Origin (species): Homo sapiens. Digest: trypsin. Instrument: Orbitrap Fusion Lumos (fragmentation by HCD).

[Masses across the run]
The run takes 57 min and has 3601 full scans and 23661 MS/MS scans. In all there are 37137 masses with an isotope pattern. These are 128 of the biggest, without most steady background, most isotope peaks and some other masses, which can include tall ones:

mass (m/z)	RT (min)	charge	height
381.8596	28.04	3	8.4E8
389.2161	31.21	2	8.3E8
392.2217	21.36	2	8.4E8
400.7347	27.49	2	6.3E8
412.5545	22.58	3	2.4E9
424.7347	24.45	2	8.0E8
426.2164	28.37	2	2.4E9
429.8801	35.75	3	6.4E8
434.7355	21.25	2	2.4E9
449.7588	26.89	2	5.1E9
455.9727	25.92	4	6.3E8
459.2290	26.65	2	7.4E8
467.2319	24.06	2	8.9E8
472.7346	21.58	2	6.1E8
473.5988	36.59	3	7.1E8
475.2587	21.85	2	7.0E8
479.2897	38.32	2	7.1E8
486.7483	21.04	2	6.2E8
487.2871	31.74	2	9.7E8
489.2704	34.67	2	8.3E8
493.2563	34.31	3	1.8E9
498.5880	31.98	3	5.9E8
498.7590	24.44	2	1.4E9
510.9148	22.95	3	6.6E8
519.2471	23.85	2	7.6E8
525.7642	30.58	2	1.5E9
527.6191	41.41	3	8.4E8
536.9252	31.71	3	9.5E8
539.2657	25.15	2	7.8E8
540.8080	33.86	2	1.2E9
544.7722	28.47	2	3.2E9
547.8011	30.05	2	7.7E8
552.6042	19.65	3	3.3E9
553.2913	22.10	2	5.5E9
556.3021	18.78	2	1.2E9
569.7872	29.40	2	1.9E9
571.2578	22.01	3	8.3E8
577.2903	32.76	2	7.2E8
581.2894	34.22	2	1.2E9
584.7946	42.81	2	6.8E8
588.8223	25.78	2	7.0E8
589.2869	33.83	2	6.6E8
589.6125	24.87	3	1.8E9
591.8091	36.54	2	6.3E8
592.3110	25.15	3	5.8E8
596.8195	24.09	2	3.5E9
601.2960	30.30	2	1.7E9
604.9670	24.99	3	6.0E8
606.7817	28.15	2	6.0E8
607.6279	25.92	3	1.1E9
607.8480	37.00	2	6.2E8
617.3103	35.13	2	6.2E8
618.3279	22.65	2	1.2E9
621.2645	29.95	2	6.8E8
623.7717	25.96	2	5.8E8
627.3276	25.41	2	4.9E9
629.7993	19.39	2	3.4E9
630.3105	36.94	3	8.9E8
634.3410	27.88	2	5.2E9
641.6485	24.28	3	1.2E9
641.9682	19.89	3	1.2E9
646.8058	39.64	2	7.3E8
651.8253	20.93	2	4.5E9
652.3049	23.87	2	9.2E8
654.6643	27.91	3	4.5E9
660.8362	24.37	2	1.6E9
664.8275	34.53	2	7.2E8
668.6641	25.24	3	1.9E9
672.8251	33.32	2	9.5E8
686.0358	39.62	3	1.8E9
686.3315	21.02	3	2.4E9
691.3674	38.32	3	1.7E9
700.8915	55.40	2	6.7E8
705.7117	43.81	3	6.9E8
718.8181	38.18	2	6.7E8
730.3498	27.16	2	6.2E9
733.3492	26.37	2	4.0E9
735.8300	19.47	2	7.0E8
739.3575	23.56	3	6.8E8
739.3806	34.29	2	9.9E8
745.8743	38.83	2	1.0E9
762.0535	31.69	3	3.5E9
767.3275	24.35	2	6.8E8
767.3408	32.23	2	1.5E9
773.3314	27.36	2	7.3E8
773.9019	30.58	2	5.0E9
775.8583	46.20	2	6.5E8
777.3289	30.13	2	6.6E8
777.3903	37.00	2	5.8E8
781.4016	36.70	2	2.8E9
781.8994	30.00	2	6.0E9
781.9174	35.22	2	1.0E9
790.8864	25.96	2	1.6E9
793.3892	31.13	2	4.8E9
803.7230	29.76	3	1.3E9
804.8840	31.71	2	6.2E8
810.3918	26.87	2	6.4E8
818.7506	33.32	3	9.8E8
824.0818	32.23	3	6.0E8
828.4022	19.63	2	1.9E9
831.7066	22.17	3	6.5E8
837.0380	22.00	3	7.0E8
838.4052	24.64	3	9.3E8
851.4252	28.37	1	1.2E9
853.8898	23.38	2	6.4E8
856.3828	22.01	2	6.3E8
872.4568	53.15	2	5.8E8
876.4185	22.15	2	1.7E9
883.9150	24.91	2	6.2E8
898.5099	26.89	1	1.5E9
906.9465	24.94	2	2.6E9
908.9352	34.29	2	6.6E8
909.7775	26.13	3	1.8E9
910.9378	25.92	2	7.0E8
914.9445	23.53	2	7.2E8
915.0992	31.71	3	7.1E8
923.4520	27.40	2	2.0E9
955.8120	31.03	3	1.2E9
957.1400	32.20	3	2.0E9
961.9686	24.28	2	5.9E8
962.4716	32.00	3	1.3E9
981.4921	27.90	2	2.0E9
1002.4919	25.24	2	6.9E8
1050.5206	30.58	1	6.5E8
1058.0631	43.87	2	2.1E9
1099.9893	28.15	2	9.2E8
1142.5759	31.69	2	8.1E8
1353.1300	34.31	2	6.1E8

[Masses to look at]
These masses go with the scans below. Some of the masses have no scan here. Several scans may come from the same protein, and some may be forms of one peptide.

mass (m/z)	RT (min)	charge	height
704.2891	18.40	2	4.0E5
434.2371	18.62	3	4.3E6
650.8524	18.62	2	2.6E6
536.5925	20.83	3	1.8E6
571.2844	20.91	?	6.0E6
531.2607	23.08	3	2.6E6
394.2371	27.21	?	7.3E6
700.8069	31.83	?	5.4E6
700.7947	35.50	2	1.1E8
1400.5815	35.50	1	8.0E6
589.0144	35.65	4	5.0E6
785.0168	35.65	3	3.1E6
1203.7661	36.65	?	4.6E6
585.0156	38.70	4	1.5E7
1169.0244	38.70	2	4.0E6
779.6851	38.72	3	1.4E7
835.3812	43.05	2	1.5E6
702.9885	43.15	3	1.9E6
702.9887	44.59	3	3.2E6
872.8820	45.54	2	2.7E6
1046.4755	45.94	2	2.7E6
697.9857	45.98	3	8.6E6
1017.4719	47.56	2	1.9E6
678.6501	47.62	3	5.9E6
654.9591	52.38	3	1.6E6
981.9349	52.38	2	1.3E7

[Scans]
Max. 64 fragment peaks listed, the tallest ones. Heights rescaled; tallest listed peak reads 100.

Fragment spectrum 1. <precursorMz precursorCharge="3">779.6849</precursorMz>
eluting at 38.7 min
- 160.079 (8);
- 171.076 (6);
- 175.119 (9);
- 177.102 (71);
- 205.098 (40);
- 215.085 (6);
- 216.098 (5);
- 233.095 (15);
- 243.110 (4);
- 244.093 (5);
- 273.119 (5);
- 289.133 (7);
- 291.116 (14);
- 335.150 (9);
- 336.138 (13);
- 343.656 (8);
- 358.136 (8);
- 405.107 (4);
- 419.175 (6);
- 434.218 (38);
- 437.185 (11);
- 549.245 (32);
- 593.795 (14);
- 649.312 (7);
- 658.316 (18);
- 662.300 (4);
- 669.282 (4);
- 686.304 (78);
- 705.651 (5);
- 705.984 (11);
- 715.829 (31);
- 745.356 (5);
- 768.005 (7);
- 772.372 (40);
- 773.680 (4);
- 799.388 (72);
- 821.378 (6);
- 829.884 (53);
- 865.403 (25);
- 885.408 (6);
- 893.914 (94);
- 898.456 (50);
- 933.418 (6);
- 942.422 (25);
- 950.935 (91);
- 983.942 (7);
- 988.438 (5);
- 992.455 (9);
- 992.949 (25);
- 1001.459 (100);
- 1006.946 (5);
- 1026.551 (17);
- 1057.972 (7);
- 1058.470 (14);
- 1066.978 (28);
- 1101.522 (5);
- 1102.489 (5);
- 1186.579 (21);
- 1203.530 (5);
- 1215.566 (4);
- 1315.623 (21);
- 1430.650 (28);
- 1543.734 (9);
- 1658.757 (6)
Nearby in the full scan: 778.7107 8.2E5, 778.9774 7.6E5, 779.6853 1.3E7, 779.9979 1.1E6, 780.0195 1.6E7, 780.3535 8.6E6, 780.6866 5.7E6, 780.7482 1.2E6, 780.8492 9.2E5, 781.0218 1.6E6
Suggested sequence: GFMTNGADIDEC[+57.0215]KVIHDVC[+57.0215]R [99%]
Source protein: Fibrillin-1 (FBN1, P35555)
Ions assigned: 175.119 -> y1; 177.102 -> a2; 205.098 -> b2; 215.085 -> int(MT-H2O); 216.098 -> int(TN); 233.095 -> int(MT); 243.110 -> int(NGA); 244.093 -> int(GAD); 273.119 -> int(TNG); 289.133 -> int(C[+57.0215]K); 335.150 -> y2; 336.138 -> b3; 343.656 -> y5 2+; 358.136 -> int(NGAD); 405.107 -> int(DEC[+57.0215]); 419.175 -> b4-H2O; 434.218 -> y3; 437.185 -> b4; 549.245 -> y4; 593.795 -> y9 2+; 649.312 -> y10-H2O 2+; 658.316 -> y10 2+; 669.282 -> y5-NH3; 686.304 -> y5; 715.829 -> y11 2+; 772.372 -> y12 2+; 773.680 -> prec-H2O 3+; 799.388 -> y6; 821.378 -> y13-NH3 2+; 829.884 -> y13 2+; 865.403 -> y14 2+; 885.408 -> y15-NH3 2+; 893.914 -> y15 2+; 898.456 -> y7; 942.422 -> y16-NH3 2+; 950.935 -> y16 2+; 992.455 -> y17-H2O 2+; 992.949 -> b18-H2O 2+; 1001.459 -> y17 2+; 1026.551 -> y8; 1057.972 -> y18-H2O 2+; 1058.470 -> y18-NH3 2+; 1066.978 -> y18 2+; 1186.579 -> y9; 1315.623 -> y10; 1430.650 -> y11; 1543.734 -> y12; 1658.757 -> y13

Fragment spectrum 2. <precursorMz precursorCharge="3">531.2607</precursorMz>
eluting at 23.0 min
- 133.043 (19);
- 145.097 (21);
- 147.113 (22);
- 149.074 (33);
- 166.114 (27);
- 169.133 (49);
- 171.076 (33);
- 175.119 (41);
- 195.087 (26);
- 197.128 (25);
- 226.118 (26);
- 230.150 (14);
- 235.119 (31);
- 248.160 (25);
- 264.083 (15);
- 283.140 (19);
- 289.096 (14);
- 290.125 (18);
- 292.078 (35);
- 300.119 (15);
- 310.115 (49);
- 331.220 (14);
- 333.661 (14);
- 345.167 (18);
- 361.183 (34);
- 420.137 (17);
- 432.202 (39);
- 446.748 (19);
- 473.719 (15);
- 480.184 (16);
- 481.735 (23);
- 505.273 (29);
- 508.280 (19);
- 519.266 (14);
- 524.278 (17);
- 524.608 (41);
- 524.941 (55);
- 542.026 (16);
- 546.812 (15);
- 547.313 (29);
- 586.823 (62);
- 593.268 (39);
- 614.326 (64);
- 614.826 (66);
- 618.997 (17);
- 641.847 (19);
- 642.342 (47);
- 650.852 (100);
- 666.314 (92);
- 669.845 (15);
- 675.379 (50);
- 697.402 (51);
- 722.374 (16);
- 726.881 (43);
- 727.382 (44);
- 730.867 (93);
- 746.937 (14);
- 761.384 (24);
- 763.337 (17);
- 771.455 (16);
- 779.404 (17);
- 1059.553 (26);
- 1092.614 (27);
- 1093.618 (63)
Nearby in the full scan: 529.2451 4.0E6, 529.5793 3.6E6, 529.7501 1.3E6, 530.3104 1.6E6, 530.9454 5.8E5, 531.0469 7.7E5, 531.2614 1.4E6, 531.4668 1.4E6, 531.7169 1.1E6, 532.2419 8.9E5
Suggested sequence: MC[+57.0215]QIGSSNRNPVTK [90%]
Source protein: Fibrillin-1 (FBN1, P35555)
Ions assigned: 133.043 -> imm(C(cam)); 147.113 -> y1; 230.150 -> y2-H2O; 248.160 -> y2; 264.083 -> a2; 292.078 -> b2; 420.137 -> b3; 586.823 -> y11 2+; 641.847 -> y12-H2O 2+; 642.342 -> y12-NH3 2+; 650.852 -> y12 2+; 697.402 -> y6-NH3; 730.867 -> y13 2+; 1059.553 -> y10

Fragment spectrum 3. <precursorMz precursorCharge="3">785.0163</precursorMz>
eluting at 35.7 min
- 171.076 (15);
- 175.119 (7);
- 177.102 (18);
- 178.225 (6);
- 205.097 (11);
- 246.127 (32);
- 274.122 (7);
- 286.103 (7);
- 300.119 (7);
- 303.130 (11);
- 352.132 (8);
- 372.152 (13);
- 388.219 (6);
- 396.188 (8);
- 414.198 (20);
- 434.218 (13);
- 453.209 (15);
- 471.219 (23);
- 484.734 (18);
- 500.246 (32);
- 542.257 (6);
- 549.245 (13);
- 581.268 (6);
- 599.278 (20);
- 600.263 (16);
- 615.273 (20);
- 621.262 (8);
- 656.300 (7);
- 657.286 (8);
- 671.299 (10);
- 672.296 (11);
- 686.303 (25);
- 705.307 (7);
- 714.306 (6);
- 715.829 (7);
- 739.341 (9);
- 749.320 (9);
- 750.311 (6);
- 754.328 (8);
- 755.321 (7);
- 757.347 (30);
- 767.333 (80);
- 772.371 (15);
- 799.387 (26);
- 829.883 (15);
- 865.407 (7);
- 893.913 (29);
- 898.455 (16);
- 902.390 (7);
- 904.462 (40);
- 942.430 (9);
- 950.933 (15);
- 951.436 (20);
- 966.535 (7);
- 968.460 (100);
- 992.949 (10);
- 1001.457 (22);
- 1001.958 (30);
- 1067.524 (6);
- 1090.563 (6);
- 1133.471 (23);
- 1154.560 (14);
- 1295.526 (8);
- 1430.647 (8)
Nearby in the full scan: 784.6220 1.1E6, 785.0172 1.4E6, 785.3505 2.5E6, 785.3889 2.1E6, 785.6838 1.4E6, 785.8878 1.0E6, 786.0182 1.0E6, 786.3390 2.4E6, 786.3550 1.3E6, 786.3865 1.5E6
Against scan 1, this peptide measures about 15.99 Da heavier. Shared peaks include that scan's y11, y11 2+, y12 2+, y13 2+, y14 2+, y15 2+, y16 2+ and y17 2+. Moved by the same mass: scan 1's b3 to 352.132.
Suggested sequence: GFM[+15.9949]TNGADIDEC[+57.0215]KVIHDVC[+57.0215]R [99%]
Source protein: Fibrillin-1 (FBN1, P35555)
Ions assigned: 175.119 -> y1; 177.102 -> a2; 205.097 -> b2; 352.132 -> b3; 434.218 -> y3; 549.245 -> y4; 686.303 -> y5; 715.829 -> y11 2+; 772.371 -> y12 2+; 799.387 -> y6; 829.883 -> y13 2+; 865.407 -> y14 2+; 893.913 -> y15 2+; 898.455 -> y7; 942.430 -> y16-NH3 2+; 950.933 -> y16 2+; 951.436 -> y16 2+ 13C; 992.949 -> y17-NH3 2+; 1001.457 -> y17 2+; 1001.958 -> y17 2+ 13C; 1430.647 -> y11

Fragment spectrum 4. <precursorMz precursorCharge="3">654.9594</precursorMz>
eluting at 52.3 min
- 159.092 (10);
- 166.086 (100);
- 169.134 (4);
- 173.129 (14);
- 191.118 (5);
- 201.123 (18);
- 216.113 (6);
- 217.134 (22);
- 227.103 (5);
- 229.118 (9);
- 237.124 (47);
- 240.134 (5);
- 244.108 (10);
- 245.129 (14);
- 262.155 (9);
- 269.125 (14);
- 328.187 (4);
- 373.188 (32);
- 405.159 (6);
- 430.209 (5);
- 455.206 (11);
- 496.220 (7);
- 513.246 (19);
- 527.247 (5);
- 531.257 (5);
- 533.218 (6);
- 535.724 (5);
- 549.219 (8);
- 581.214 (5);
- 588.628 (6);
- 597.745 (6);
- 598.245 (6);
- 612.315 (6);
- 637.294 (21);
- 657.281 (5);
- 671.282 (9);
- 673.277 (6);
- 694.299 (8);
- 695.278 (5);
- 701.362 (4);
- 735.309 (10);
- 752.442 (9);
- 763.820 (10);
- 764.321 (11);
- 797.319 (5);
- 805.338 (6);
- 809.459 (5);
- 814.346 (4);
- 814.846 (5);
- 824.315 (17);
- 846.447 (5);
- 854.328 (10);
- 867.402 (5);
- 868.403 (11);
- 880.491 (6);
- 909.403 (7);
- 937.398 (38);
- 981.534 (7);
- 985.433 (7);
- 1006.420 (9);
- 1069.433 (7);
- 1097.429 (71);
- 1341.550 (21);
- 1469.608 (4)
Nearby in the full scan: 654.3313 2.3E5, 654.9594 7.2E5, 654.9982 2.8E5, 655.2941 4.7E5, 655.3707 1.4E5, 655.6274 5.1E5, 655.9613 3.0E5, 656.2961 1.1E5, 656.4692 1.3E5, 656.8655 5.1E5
Suggested sequence: GWGPHC[+57.0215]EIC[+57.0215]PFQGTVAF [99%]
Source protein: Fibrillin-1 (FBN1, P35555)
Ions assigned: 159.092 -> imm(W); 166.086 -> y1; 173.129 -> int(TV-CO); 201.123 -> int(TV); 216.113 -> a2; 217.134 -> int(PF-CO); 237.124 -> y2; 244.108 -> b2; 245.129 -> int(PF); 373.188 -> int(PFQ); 405.159 -> int(C[+57.0215]PF); 430.209 -> int(PFQG); 531.257 -> int(PFQGT); 533.218 -> int(C[+57.0215]PFQ); 549.219 -> b9 2+; 597.745 -> b10 2+; 598.245 -> b10 2+ 13C; 671.282 -> b11 2+; 695.278 -> b6; 735.309 -> b12 2+; 763.820 -> b13 2+; 764.321 -> b13 2+ 13C; 805.338 -> b14-H2O 2+; 814.346 -> b14 2+; 814.846 -> b14 2+ 13C; 824.315 -> b7; 909.403 -> a8; 937.398 -> b8; 1069.433 -> a9; 1097.429 -> b9; 1341.550 -> b11; 1469.608 -> b12

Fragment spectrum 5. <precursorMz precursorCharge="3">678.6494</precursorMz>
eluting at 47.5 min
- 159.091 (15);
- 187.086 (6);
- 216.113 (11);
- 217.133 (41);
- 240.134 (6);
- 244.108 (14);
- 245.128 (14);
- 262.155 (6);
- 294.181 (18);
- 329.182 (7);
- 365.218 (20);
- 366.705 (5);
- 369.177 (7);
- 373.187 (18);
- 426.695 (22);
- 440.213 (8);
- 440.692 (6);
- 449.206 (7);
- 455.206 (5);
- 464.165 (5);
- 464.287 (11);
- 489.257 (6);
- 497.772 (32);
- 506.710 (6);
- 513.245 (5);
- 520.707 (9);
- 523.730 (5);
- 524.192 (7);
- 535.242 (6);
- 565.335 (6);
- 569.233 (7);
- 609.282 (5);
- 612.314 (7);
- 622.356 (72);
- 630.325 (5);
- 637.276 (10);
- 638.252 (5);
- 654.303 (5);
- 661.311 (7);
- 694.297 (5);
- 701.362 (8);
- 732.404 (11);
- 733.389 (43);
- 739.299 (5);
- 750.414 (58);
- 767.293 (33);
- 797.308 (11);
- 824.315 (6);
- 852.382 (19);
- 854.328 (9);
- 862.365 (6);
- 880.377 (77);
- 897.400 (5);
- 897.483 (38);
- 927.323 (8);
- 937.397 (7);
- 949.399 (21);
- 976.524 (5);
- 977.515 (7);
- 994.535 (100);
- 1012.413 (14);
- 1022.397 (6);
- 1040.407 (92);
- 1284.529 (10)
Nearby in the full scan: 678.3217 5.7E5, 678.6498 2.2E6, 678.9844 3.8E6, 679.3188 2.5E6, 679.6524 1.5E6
Suggested sequence: WGPHC[+57.0215]EIC[+57.0215]PFQGTVAFK [99%]
Source protein: Fibrillin-1 (FBN1, P35555)
Ions assigned: 159.091 -> imm(W); 216.113 -> a2; 217.133 -> int(PF-CO); 244.108 -> b2; 245.128 -> int(PF); 294.181 -> y2; 329.182 -> int(GTVA); 365.218 -> y3; 366.705 -> y7-H2O 2+; 373.187 -> int(PFQ); 440.692 -> b7 2+; 464.287 -> y4; 489.257 -> y9-NH3 2+; 497.772 -> y9 2+; 520.707 -> b8 2+; 524.192 -> int(PHC[+57.0215]E); 565.335 -> y5; 569.233 -> b9 2+; 622.356 -> y6; 630.325 -> int(PFQGTV); 637.276 -> int(PHC[+57.0215]EI); 638.252 -> b5; 732.404 -> y7-H2O; 733.389 -> y7-NH3; 739.299 -> a6; 750.414 -> y7; 767.293 -> b6; 797.308 -> int(PHC[+57.0215]EIC[+57.0215]); 852.382 -> a7; 862.365 -> b7-H2O; 880.377 -> b7; 897.483 -> y8; 976.524 -> y9-H2O; 977.515 -> y9-NH3; 994.535 -> y9; 1012.413 -> a8; 1022.397 -> b8-H2O; 1040.407 -> b8; 1284.529 -> b10

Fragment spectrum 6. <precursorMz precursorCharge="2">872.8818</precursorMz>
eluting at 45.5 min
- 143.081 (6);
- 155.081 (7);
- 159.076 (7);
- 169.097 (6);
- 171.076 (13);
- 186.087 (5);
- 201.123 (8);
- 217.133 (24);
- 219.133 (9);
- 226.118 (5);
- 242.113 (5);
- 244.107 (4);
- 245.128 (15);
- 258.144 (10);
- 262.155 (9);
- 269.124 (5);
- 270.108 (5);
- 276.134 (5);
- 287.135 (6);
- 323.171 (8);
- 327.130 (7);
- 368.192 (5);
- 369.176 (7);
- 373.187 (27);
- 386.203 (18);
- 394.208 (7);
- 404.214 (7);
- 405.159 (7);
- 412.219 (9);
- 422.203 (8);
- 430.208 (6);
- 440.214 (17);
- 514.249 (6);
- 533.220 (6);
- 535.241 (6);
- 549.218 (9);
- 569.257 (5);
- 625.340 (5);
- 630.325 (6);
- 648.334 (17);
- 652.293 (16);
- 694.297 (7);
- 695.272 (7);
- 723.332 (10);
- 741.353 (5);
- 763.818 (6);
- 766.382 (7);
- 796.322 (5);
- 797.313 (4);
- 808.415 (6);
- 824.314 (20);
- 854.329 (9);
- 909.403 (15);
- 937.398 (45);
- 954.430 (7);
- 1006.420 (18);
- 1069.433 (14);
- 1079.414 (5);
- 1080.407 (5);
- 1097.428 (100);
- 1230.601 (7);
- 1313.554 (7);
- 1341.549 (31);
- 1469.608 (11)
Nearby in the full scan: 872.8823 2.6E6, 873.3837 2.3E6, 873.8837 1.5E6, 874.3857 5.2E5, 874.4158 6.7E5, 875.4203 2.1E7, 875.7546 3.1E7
Compared with scan 4, this peptide measures about 218.11 Da lighter. Recurring here: scan 4's b6, b7, b8, b9, b9 2+, b11, b12 and b13 2+.
Suggested sequence: GWGPHC[+57.0215]EIC[+57.0215]PFQGTV [99%]
Source protein: Fibrillin-1 (FBN1, P35555)
Ions assigned: 155.081 -> int(GP); 159.076 -> int(GT); 186.087 -> int(QG); 201.123 -> y2-H2O; 217.133 -> int(PF-CO); 219.133 -> y2; 244.107 -> b2; 245.128 -> int(PF); 258.144 -> y3-H2O; 269.124 -> int(QGT-H2O); 276.134 -> int(FQ); 287.135 -> int(QGT); 373.187 -> int(PFQ); 386.203 -> y4-H2O; 404.214 -> y4; 405.159 -> int(C[+57.0215]PF); 430.208 -> int(PFQG); 533.220 -> int(C[+57.0215]PFQ); 535.241 -> b5; 549.218 -> b9 2+; 630.325 -> y6-H2O; 648.334 -> y6; 695.272 -> b6; 763.818 -> b13 2+; 796.322 -> a7; 824.314 -> b7; 909.403 -> a8; 937.398 -> b8; 1069.433 -> a9; 1079.414 -> b9-H2O; 1097.428 -> b9; 1313.554 -> a11; 1341.549 -> b11; 1469.608 -> b12

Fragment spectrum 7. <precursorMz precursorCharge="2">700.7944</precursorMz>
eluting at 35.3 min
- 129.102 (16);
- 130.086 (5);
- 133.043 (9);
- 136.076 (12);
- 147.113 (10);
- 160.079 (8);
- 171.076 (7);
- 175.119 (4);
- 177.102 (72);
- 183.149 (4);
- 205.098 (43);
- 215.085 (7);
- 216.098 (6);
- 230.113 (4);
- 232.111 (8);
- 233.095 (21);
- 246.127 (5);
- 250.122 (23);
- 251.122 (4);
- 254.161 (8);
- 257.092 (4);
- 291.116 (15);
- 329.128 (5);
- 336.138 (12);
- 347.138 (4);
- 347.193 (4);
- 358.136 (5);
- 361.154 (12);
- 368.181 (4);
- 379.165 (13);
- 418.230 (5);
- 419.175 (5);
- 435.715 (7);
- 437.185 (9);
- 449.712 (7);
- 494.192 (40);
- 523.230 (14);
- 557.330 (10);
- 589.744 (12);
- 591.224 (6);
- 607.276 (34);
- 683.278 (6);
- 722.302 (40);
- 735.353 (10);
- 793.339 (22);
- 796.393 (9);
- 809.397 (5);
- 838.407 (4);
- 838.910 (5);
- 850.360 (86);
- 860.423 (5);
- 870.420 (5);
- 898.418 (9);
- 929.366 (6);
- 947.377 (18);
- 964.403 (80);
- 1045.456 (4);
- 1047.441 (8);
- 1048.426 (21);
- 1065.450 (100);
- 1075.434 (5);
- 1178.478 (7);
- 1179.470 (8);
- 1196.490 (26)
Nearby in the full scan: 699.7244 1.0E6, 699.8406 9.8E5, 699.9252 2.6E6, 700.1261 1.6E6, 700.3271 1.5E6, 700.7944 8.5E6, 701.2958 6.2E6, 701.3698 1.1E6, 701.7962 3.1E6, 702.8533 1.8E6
Against scan 1, this peptide measures about 936.46 Da lighter. The peaks in common include scan 1's b2, b3 and b4. Moved by the same mass: that scan's y9 to 250.122 (y2 here), y10 to 379.165 (y3 here), y11 to 494.192 (y4 here), y12 to 607.276 (y5 here), y13 to 722.302 (y6 here).
Suggested sequence: GFMTNGADIDECK [99%]
Source protein: Fibrillin-1 (FBN1, P35555)
Ions assigned: 129.102 -> y1-H2O; 130.086 -> y1-NH3; 147.113 -> y1; 177.102 -> a2; 205.098 -> b2; 216.098 -> int(TN); 232.111 -> y2-H2O; 233.095 -> y2-NH3; 250.122 -> y2; 329.128 -> int(MTN-H2O); 336.138 -> b3; 347.138 -> int(MTN); 358.136 -> int(NGAD); 361.154 -> y3-H2O; 379.165 -> y3; 419.175 -> b4-H2O; 437.185 -> b4; 494.192 -> y4; 589.744 -> y11-H2O 2+; 591.224 -> b6-NH3; 607.276 -> y5; 722.302 -> y6; 793.339 -> y7; 850.360 -> y8; 947.377 -> y9-NH3; 964.403 -> y9; 1047.441 -> y10-H2O; 1048.426 -> y10-NH3; 1065.450 -> y10; 1178.478 -> y11-H2O; 1179.470 -> y11-NH3; 1196.490 -> y11

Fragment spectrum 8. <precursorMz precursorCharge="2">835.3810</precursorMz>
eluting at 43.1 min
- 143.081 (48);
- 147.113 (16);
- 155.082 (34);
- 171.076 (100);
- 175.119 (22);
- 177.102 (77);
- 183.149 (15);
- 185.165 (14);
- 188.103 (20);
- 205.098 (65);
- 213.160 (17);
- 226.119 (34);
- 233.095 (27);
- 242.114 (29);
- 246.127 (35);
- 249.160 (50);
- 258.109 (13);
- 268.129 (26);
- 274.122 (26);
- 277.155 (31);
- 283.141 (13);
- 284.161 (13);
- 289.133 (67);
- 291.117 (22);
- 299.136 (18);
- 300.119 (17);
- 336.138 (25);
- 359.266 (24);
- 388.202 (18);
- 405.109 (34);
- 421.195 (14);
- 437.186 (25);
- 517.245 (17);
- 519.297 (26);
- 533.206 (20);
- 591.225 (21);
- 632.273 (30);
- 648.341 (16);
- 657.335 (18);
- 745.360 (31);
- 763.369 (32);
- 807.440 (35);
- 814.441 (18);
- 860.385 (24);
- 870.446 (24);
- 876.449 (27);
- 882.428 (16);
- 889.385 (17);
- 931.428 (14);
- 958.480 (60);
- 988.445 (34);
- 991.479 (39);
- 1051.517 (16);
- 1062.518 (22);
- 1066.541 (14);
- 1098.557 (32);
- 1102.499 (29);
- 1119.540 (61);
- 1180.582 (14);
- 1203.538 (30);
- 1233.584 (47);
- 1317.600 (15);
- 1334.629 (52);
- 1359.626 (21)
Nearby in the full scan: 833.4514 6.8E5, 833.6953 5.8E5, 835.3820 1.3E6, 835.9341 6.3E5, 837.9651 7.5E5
Relative to scan 7, this peptide measures about 269.17 Da heavier. Shared peaks include scan 7's b2, b3 and b4. Moved by the same mass: scan 7's y2 to 519.297 (y4 here), y3 to 648.341 (y5 here), y4 to 763.369 (y6 here), y5 to 876.449 (y7 here), y6 to 991.479 (y8 here).
Suggested sequence: GFMTNGADIDEC[+57.0215]KVI [99%]
Source protein: Fibrillin-1 (FBN1, P35555)
Ions assigned: 177.102 -> a2; 205.098 -> b2; 213.160 -> y2-H2O; 336.138 -> b3; 359.266 -> y3; 388.202 -> int(C[+57.0215]KV); 405.109 -> int(DEC[+57.0215]); 437.186 -> b4; 517.245 -> int(EC[+57.0215]KV); 519.297 -> y4; 533.206 -> int(DEC[+57.0215]K); 591.225 -> b6-NH3; 648.341 -> y5; 745.360 -> y6-H2O; 763.369 -> y6; 876.449 -> y7; 889.385 -> b9-H2O; 991.479 -> y8; 1062.518 -> y9; 1119.540 -> y10; 1233.584 -> y11; 1317.600 -> y12-NH3; 1334.629 -> y12

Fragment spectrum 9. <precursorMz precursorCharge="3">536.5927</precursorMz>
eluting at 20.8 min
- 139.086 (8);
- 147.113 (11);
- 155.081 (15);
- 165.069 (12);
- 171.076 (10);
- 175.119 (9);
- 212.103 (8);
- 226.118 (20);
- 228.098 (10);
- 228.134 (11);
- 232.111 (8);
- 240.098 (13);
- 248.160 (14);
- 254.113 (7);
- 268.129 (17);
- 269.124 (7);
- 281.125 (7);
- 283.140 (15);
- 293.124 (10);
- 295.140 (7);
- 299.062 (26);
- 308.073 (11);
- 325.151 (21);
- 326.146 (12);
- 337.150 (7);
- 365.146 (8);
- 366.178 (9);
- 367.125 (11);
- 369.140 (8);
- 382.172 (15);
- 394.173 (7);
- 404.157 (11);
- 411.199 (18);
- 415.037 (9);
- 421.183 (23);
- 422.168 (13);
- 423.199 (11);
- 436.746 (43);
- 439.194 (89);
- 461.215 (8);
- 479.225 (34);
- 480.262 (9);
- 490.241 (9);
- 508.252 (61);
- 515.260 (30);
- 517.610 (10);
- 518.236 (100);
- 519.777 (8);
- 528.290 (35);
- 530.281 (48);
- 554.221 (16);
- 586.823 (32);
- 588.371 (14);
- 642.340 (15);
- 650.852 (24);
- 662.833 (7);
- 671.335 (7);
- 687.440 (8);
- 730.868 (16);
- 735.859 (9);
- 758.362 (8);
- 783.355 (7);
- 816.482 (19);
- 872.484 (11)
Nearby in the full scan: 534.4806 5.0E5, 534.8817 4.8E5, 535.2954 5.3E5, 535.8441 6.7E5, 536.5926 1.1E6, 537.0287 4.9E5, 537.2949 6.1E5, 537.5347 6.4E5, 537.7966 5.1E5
Against scan 2, the neutral mass is about 16.00 Da heavier. Recurring here: scan 2's y1, y2, y11 2+, y12 2+ and y13 2+. Shifted by that mass: that scan's b2 to 308.073.
Suggested sequence: M[+15.9949]C[+57.0215]QIGSSNRNPVTK [75%]; something else [25%]
Source protein: Fibrillin-1 (FBN1, P35555), if the peptide is right
Ions assigned: 147.113 -> y1; 248.160 -> y2; 308.073 -> b2; 515.260 -> prec-CH4SO 3+; 530.281 -> y10 2+; 586.823 -> y11 2+; 642.340 -> y12-NH3 2+; 650.852 -> y12 2+; 730.868 -> y13 2+

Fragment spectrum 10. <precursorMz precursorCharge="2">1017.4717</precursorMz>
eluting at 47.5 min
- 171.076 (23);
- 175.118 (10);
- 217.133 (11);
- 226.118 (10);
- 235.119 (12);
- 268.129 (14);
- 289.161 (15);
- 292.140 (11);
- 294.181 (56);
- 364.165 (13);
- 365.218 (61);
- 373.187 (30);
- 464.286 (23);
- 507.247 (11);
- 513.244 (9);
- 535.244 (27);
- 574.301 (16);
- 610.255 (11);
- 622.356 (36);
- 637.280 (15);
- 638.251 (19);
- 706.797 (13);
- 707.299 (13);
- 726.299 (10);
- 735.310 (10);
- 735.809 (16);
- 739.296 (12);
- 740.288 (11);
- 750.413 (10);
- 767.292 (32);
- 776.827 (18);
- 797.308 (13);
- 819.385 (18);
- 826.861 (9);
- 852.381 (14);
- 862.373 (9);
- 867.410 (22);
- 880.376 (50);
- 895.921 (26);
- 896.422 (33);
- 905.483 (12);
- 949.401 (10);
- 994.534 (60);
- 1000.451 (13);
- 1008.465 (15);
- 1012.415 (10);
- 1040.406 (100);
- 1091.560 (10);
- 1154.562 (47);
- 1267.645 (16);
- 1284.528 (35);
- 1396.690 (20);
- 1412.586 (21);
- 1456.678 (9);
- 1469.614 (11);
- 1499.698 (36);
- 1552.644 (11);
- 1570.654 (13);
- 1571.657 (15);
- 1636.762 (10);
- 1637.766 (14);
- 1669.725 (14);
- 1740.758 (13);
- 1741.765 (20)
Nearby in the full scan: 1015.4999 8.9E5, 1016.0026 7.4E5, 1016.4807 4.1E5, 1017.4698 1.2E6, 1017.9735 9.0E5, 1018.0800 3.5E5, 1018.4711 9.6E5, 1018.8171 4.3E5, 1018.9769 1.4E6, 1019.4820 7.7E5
The same neutral mass as scan 5, at another charge and at about the same time. Recurring here: that scan's b8, b10, y2, y3, y4, y6, y7 and y9.
Suggested sequence: WGPHC[+57.0215]EIC[+57.0215]PFQGTVAFK [98%]
Source protein: Fibrillin-1 (FBN1, P35555)
Ions assigned: 235.119 -> int(PH); 292.140 -> int(GPH); 294.181 -> y2; 365.218 -> y3; 373.187 -> int(PFQ); 464.286 -> y4; 610.255 -> a5; 622.356 -> y6; 637.280 -> int(PHC[+57.0215]EI); 638.251 -> b5; 706.797 -> b11 2+; 707.299 -> b11 2+ 13C; 726.299 -> b12-H2O 2+; 735.310 -> b12 2+; 735.809 -> b12 2+ 13C; 739.296 -> a6; 750.413 -> y7; 767.292 -> b6; 776.827 -> b13-H2O 2+; 797.308 -> int(PHC[+57.0215]EIC[+57.0215]); 852.381 -> a7; 862.373 -> b7-H2O; 880.376 -> b7; 895.921 -> y15 2+; 896.422 -> y15 2+ 13C; 994.534 -> y9; 1008.465 -> prec-H2O 2+; 1012.415 -> a8; 1040.406 -> b8; 1154.562 -> y10; 1267.645 -> y11; 1284.528 -> b10; 1396.690 -> y12; 1412.586 -> b11; 1469.614 -> b12; 1552.644 -> b13-H2O; 1570.654 -> b13; 1571.657 -> b13 13C; 1669.725 -> b14; 1740.758 -> b15; 1741.765 -> b15 13C

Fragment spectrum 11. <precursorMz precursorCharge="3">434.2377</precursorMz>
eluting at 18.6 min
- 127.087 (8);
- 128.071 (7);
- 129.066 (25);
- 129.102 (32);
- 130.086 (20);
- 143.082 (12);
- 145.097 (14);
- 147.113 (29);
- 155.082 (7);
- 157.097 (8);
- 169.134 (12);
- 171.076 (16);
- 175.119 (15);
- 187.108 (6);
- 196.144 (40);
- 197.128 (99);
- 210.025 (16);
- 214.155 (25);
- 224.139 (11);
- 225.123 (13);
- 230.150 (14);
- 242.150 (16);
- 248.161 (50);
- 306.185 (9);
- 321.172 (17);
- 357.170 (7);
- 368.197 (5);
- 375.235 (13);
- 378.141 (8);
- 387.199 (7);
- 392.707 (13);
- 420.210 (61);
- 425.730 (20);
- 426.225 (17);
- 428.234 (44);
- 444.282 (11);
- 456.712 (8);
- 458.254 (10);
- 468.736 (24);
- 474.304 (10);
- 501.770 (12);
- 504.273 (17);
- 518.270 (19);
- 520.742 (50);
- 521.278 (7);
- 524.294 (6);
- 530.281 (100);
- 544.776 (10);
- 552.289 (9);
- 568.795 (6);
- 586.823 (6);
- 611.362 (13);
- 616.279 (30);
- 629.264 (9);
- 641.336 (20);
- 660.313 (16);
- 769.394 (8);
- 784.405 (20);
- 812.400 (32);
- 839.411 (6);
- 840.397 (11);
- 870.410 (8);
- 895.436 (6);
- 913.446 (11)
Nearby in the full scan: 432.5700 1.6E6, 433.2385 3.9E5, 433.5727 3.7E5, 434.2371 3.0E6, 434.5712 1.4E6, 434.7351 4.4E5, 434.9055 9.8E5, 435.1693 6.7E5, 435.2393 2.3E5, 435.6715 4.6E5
Relative to scan 2, the neutral mass is about 291.07 Da lighter. Recurring here: that scan's y1, y2 and y11 2+.
Suggested sequence: QIGSSNRNPVTK [99%]
Source protein: Fibrillin-1 (FBN1, P35555)
Ions assigned: 129.102 -> y1-H2O; 130.086 -> y1-NH3; 147.113 -> y1; 169.134 -> int(PV-CO); 197.128 -> int(PV); 214.155 -> a2; 224.139 -> b2-H2O; 225.123 -> b2-NH3; 230.150 -> y2-H2O; 242.150 -> b2; 248.161 -> y2; 368.197 -> b4-H2O; 420.210 -> b8-H2O 2+; 428.234 -> prec-H2O 3+; 444.282 -> y4; 458.254 -> y8 2+; 468.736 -> b9-H2O 2+; 501.770 -> y9 2+; 518.270 -> b10-H2O 2+; 521.278 -> y10-H2O 2+; 530.281 -> y10 2+; 568.795 -> b11-H2O 2+; 586.823 -> y11 2+; 839.411 -> b8-H2O; 840.397 -> b8-NH3

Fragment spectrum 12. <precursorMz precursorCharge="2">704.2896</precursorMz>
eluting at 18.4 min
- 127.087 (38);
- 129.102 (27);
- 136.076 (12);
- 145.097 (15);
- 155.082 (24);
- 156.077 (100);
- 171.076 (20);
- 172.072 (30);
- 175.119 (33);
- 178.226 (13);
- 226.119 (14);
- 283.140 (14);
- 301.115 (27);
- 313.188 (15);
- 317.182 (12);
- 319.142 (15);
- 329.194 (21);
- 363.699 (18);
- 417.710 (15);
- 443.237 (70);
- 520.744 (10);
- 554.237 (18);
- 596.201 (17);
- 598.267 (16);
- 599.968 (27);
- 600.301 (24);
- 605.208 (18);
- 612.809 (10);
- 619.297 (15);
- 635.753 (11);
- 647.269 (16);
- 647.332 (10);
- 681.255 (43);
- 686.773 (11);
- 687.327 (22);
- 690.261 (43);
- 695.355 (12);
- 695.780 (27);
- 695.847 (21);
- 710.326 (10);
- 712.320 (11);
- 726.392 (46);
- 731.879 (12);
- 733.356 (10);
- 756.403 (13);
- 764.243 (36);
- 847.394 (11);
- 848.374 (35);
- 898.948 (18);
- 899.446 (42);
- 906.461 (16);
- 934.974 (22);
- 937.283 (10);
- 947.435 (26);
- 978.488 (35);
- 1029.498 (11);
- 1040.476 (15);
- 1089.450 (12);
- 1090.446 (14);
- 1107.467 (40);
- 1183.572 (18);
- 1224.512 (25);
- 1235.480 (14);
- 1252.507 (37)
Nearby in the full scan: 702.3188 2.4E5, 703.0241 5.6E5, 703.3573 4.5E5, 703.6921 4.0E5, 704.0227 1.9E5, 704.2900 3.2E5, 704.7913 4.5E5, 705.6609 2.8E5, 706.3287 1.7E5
Suggested sequence: NGEC[+57.0215]VNDRGSYH [99%]
Source protein: Fibrillin-1 (FBN1, P35555)
Ions assigned: 136.076 -> imm(Y); 156.077 -> y1; 172.072 -> b2; 301.115 -> b3; 319.142 -> y2; 554.237 -> y9 2+; 619.297 -> y5; 647.269 -> y11 2+; 695.780 -> prec-NH3 2+; 848.374 -> y7; 947.435 -> y8; 1089.450 -> b10; 1090.446 -> y9-NH3; 1107.467 -> y9; 1224.512 -> a11; 1235.480 -> b11-NH3; 1252.507 -> b11

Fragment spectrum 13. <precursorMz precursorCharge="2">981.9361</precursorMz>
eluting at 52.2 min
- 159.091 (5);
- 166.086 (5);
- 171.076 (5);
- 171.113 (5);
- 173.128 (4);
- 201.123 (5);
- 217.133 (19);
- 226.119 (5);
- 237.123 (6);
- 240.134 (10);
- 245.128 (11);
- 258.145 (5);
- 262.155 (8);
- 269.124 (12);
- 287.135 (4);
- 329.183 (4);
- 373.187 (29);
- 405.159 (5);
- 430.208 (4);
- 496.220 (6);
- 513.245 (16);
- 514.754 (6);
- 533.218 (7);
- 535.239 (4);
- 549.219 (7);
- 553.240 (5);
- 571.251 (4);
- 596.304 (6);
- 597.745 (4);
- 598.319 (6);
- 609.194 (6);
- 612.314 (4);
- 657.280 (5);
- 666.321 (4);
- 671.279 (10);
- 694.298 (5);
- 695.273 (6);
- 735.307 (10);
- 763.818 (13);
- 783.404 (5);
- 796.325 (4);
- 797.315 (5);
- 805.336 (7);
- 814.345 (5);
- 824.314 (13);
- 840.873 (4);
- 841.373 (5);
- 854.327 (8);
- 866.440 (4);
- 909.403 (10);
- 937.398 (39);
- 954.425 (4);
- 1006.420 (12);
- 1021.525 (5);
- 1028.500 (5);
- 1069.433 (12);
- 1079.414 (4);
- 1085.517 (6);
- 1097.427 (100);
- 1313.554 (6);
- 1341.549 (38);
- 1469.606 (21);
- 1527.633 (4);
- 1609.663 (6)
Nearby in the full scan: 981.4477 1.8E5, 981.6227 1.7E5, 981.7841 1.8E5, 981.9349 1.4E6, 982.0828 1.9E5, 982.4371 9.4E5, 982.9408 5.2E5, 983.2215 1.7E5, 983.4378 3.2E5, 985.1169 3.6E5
Same neutral mass as scan 4, in a different charge state and at about the same time. Shared peaks include scan 4's b11, b11 2+, b12, b12 2+, b13 2+, b14 2+, y1 and y2.
Suggested sequence: GWGPHC[+57.0215]EIC[+57.0215]PFQGTVAF [99%]
Source protein: Fibrillin-1 (FBN1, P35555)
Ions assigned: 159.091 -> imm(W); 166.086 -> y1; 171.113 -> int(VA); 173.128 -> int(TV-CO); 201.123 -> int(TV); 217.133 -> int(PF-CO); 237.123 -> y2; 240.134 -> int(GTV-H2O); 245.128 -> int(PF); 258.145 -> int(GTV); 269.124 -> int(QGT-H2O); 287.135 -> int(QGT); 329.183 -> int(GTVA); 373.187 -> int(PFQ); 405.159 -> int(C[+57.0215]PF); 430.208 -> int(PFQG); 533.218 -> int(C[+57.0215]PFQ); 535.239 -> b5; 549.219 -> b9 2+; 597.745 -> b10 2+; 671.279 -> b11 2+; 695.273 -> b6; 735.307 -> b12 2+; 763.818 -> b13 2+; 796.325 -> a7; 805.336 -> b14-H2O 2+; 814.345 -> b14 2+; 824.314 -> b7; 866.440 -> y8; 909.403 -> a8; 937.398 -> b8; 1069.433 -> a9; 1079.414 -> b9-H2O; 1097.427 -> b9; 1313.554 -> a11; 1341.549 -> b11; 1469.606 -> b12; 1609.663 -> b14-H2O

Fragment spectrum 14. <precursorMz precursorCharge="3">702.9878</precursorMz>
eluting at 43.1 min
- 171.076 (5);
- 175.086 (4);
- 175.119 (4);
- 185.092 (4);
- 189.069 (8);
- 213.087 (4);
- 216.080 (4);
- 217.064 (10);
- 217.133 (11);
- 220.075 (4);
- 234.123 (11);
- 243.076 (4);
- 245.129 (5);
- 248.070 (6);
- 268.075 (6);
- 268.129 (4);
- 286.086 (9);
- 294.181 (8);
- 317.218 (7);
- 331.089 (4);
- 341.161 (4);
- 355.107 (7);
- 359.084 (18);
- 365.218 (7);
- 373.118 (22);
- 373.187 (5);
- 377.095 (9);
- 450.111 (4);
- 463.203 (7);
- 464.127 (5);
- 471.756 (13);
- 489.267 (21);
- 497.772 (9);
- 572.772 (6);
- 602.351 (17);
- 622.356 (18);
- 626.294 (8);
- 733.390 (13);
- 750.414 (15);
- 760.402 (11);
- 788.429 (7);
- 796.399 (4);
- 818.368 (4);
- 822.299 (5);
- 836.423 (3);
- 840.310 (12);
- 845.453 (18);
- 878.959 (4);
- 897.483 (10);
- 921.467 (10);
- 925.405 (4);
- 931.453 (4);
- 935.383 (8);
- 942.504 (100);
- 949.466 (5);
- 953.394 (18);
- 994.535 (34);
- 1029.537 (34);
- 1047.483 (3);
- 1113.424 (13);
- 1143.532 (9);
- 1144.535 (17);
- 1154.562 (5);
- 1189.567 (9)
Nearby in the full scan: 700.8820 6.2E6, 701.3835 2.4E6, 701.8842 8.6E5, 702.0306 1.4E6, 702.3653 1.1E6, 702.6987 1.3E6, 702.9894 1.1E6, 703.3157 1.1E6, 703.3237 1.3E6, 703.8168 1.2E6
Suggested sequence: GW[+15.9949]GPHC[+57.0215]EIC[+57.0215]PFQGTVAFK [25%]; GWGP[+15.9949]HC[+57.0215]EIC[+57.0215]PFQGTVAFK [15%]; something else [60%]
Source protein: Fibrillin-1 (FBN1, P35555), if the peptide is right
Ions assigned for the first candidate: 294.181 -> y2; 365.218 -> y3; 373.187 -> int(PFQ); 497.772 -> y9 2+; 622.356 -> y6; 733.390 -> y7-NH3; 750.414 -> y7; 822.299 -> b7-H2O; 840.310 -> b7; 897.483 -> y8; 925.405 -> a8; 935.383 -> b8-H2O; 953.394 -> b8; 994.535 -> y9; 1113.424 -> b9; 1154.562 -> y10

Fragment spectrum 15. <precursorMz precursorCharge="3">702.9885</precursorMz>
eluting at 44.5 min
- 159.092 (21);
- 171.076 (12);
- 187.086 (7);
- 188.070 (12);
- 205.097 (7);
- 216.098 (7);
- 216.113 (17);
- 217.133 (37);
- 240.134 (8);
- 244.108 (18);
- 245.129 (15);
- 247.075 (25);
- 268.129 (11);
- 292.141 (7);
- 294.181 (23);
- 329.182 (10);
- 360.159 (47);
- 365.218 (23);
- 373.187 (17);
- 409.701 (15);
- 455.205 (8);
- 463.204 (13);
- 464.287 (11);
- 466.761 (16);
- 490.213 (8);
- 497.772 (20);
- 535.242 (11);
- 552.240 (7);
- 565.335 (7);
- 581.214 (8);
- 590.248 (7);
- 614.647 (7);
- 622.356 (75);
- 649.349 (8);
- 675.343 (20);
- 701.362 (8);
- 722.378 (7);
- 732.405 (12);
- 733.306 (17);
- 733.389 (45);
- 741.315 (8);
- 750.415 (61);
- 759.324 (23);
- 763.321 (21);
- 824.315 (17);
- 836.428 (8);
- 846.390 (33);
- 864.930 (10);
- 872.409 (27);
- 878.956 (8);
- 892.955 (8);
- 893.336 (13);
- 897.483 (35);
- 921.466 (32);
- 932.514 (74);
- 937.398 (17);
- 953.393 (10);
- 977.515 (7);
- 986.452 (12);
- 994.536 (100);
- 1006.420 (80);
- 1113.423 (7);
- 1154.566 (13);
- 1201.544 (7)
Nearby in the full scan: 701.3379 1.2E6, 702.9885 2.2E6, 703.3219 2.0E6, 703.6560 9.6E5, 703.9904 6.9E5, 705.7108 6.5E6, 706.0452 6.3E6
Suggested sequence: no confident match

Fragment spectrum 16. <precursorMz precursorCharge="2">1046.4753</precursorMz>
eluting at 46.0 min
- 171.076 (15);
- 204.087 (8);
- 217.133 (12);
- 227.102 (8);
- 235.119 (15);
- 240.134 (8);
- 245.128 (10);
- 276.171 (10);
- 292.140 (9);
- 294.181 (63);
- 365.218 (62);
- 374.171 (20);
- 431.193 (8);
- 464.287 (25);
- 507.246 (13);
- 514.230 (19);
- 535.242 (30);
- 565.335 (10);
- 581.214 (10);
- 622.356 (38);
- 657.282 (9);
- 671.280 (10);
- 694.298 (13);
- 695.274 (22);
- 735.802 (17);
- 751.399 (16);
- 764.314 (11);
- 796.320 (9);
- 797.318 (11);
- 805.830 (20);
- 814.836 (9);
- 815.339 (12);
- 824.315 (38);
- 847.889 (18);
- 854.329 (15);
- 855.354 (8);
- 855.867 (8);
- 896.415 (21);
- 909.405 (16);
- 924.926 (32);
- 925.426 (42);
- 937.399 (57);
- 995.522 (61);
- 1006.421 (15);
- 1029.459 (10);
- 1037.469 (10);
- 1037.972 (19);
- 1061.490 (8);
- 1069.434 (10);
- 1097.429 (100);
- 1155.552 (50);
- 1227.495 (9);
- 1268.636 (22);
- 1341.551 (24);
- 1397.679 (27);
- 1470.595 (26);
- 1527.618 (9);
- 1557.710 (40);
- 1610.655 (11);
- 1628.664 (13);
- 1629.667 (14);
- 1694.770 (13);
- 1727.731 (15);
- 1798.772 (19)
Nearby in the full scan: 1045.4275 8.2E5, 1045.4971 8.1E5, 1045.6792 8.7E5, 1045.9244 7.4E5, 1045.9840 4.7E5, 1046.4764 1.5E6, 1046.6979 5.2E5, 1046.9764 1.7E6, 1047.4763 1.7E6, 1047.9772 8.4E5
Relative to scan 10, this peptide measures about 58.01 Da heavier. Shared peaks include scan 10's y2, y3, y4 and y6. Moved by the same mass, divided by the ion's charge: scan 10's b11 to 1470.595 (b12 here), b11 2+ to 735.802 (b12 2+ here), b12 to 1527.618 (b13 here), b12 2+ to 764.314 (b13 2+ here), b13 to 1628.664 (b14 here).
Suggested sequence: GWGPHC[+57.0215]EIC[+57.0215]PFQ[+0.9840]GTVAFK [99%]
Source protein: Fibrillin-1 (FBN1, P35555)
Ions assigned: 217.133 -> int(PF-CO); 235.119 -> int(PH); 245.128 -> int(PF); 276.171 -> y2-H2O; 292.140 -> int(GPH); 294.181 -> y2; 365.218 -> y3; 374.171 -> int(PFQ[+0.9840]); 431.193 -> int(PFQ[+0.9840]G); 464.287 -> y4; 507.246 -> a5; 535.242 -> b5; 565.335 -> y5; 622.356 -> y6; 671.280 -> b11 2+; 695.274 -> b6; 735.802 -> b12 2+; 751.399 -> y7; 764.314 -> b13 2+; 796.320 -> a7; 805.830 -> b14-H2O 2+; 814.836 -> b14 2+; 815.339 -> b14 2+ 13C; 824.315 -> b7; 847.889 -> y14 2+; 896.415 -> y15 2+; 909.405 -> a8; 924.926 -> y16 2+; 925.426 -> y16 2+ 13C; 937.399 -> b8; 995.522 -> y9; 1037.469 -> prec-H2O 2+; 1037.972 -> prec-NH3 2+; 1069.434 -> a9; 1097.429 -> b9; 1155.552 -> y10; 1268.636 -> y11; 1341.551 -> b11; 1397.679 -> y12; 1470.595 -> b12; 1527.618 -> b13; 1557.710 -> y13; 1610.655 -> b14-H2O; 1628.664 -> b14; 1629.667 -> b14 13C; 1694.770 -> y14; 1727.731 -> b15; 1798.772 -> b16

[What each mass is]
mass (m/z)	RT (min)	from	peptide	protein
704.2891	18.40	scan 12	NGEC[+57.0215]VNDRGSYH	FBN1
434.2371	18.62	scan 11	QIGSSNRNPVTK	FBN1
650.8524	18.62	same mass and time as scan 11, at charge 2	QIGSSNRNPVTK	FBN1
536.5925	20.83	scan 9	M[+15.9949]C[+57.0215]QIGSSNRNPVTK (uncertain)	FBN1, if the peptide is right
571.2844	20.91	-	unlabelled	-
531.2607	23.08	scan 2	MC[+57.0215]QIGSSNRNPVTK	FBN1
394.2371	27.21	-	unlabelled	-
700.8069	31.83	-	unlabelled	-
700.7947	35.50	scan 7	GFMTNGADIDECK	FBN1
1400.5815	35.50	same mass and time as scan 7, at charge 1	GFMTNGADIDECK	FBN1
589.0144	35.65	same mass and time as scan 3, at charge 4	GFM[+15.9949]TNGADIDEC[+57.0215]KVIHDVC[+57.0215]R	FBN1
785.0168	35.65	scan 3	GFM[+15.9949]TNGADIDEC[+57.0215]KVIHDVC[+57.0215]R	FBN1
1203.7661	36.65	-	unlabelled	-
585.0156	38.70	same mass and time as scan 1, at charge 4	GFMTNGADIDEC[+57.0215]KVIHDVC[+57.0215]R	FBN1
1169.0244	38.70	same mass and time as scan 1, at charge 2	GFMTNGADIDEC[+57.0215]KVIHDVC[+57.0215]R	FBN1
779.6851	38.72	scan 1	GFMTNGADIDEC[+57.0215]KVIHDVC[+57.0215]R	FBN1
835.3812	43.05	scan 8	GFMTNGADIDEC[+57.0215]KVI	FBN1
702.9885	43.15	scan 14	GW[+15.9949]GPHC[+57.0215]EIC[+57.0215]PFQGTVAFK (only a guess)	FBN1, if the peptide is right
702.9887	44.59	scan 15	unlabelled	-
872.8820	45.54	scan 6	GWGPHC[+57.0215]EIC[+57.0215]PFQGTV	FBN1
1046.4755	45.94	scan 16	GWGPHC[+57.0215]EIC[+57.0215]PFQ[+0.9840]GTVAFK	FBN1
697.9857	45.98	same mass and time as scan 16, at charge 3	GWGPHC[+57.0215]EIC[+57.0215]PFQ[+0.9840]GTVAFK	FBN1
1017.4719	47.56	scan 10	WGPHC[+57.0215]EIC[+57.0215]PFQGTVAFK	FBN1
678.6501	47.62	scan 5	WGPHC[+57.0215]EIC[+57.0215]PFQGTVAFK	FBN1
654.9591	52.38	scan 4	GWGPHC[+57.0215]EIC[+57.0215]PFQGTVAF	FBN1
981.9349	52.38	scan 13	GWGPHC[+57.0215]EIC[+57.0215]PFQGTVAF	FBN1

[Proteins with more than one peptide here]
- Scans 1, 2, 3, 4, 5, 6, 7, 8, 10, 11, 12, 13 and 16: 10 peptides of Fibrillin-1 (FBN1, P35555). These scans cover residues 2347-2360, 2370-2387 and 2395-2426 of its 2871 residues. Scans 9 and 14 may belong here too.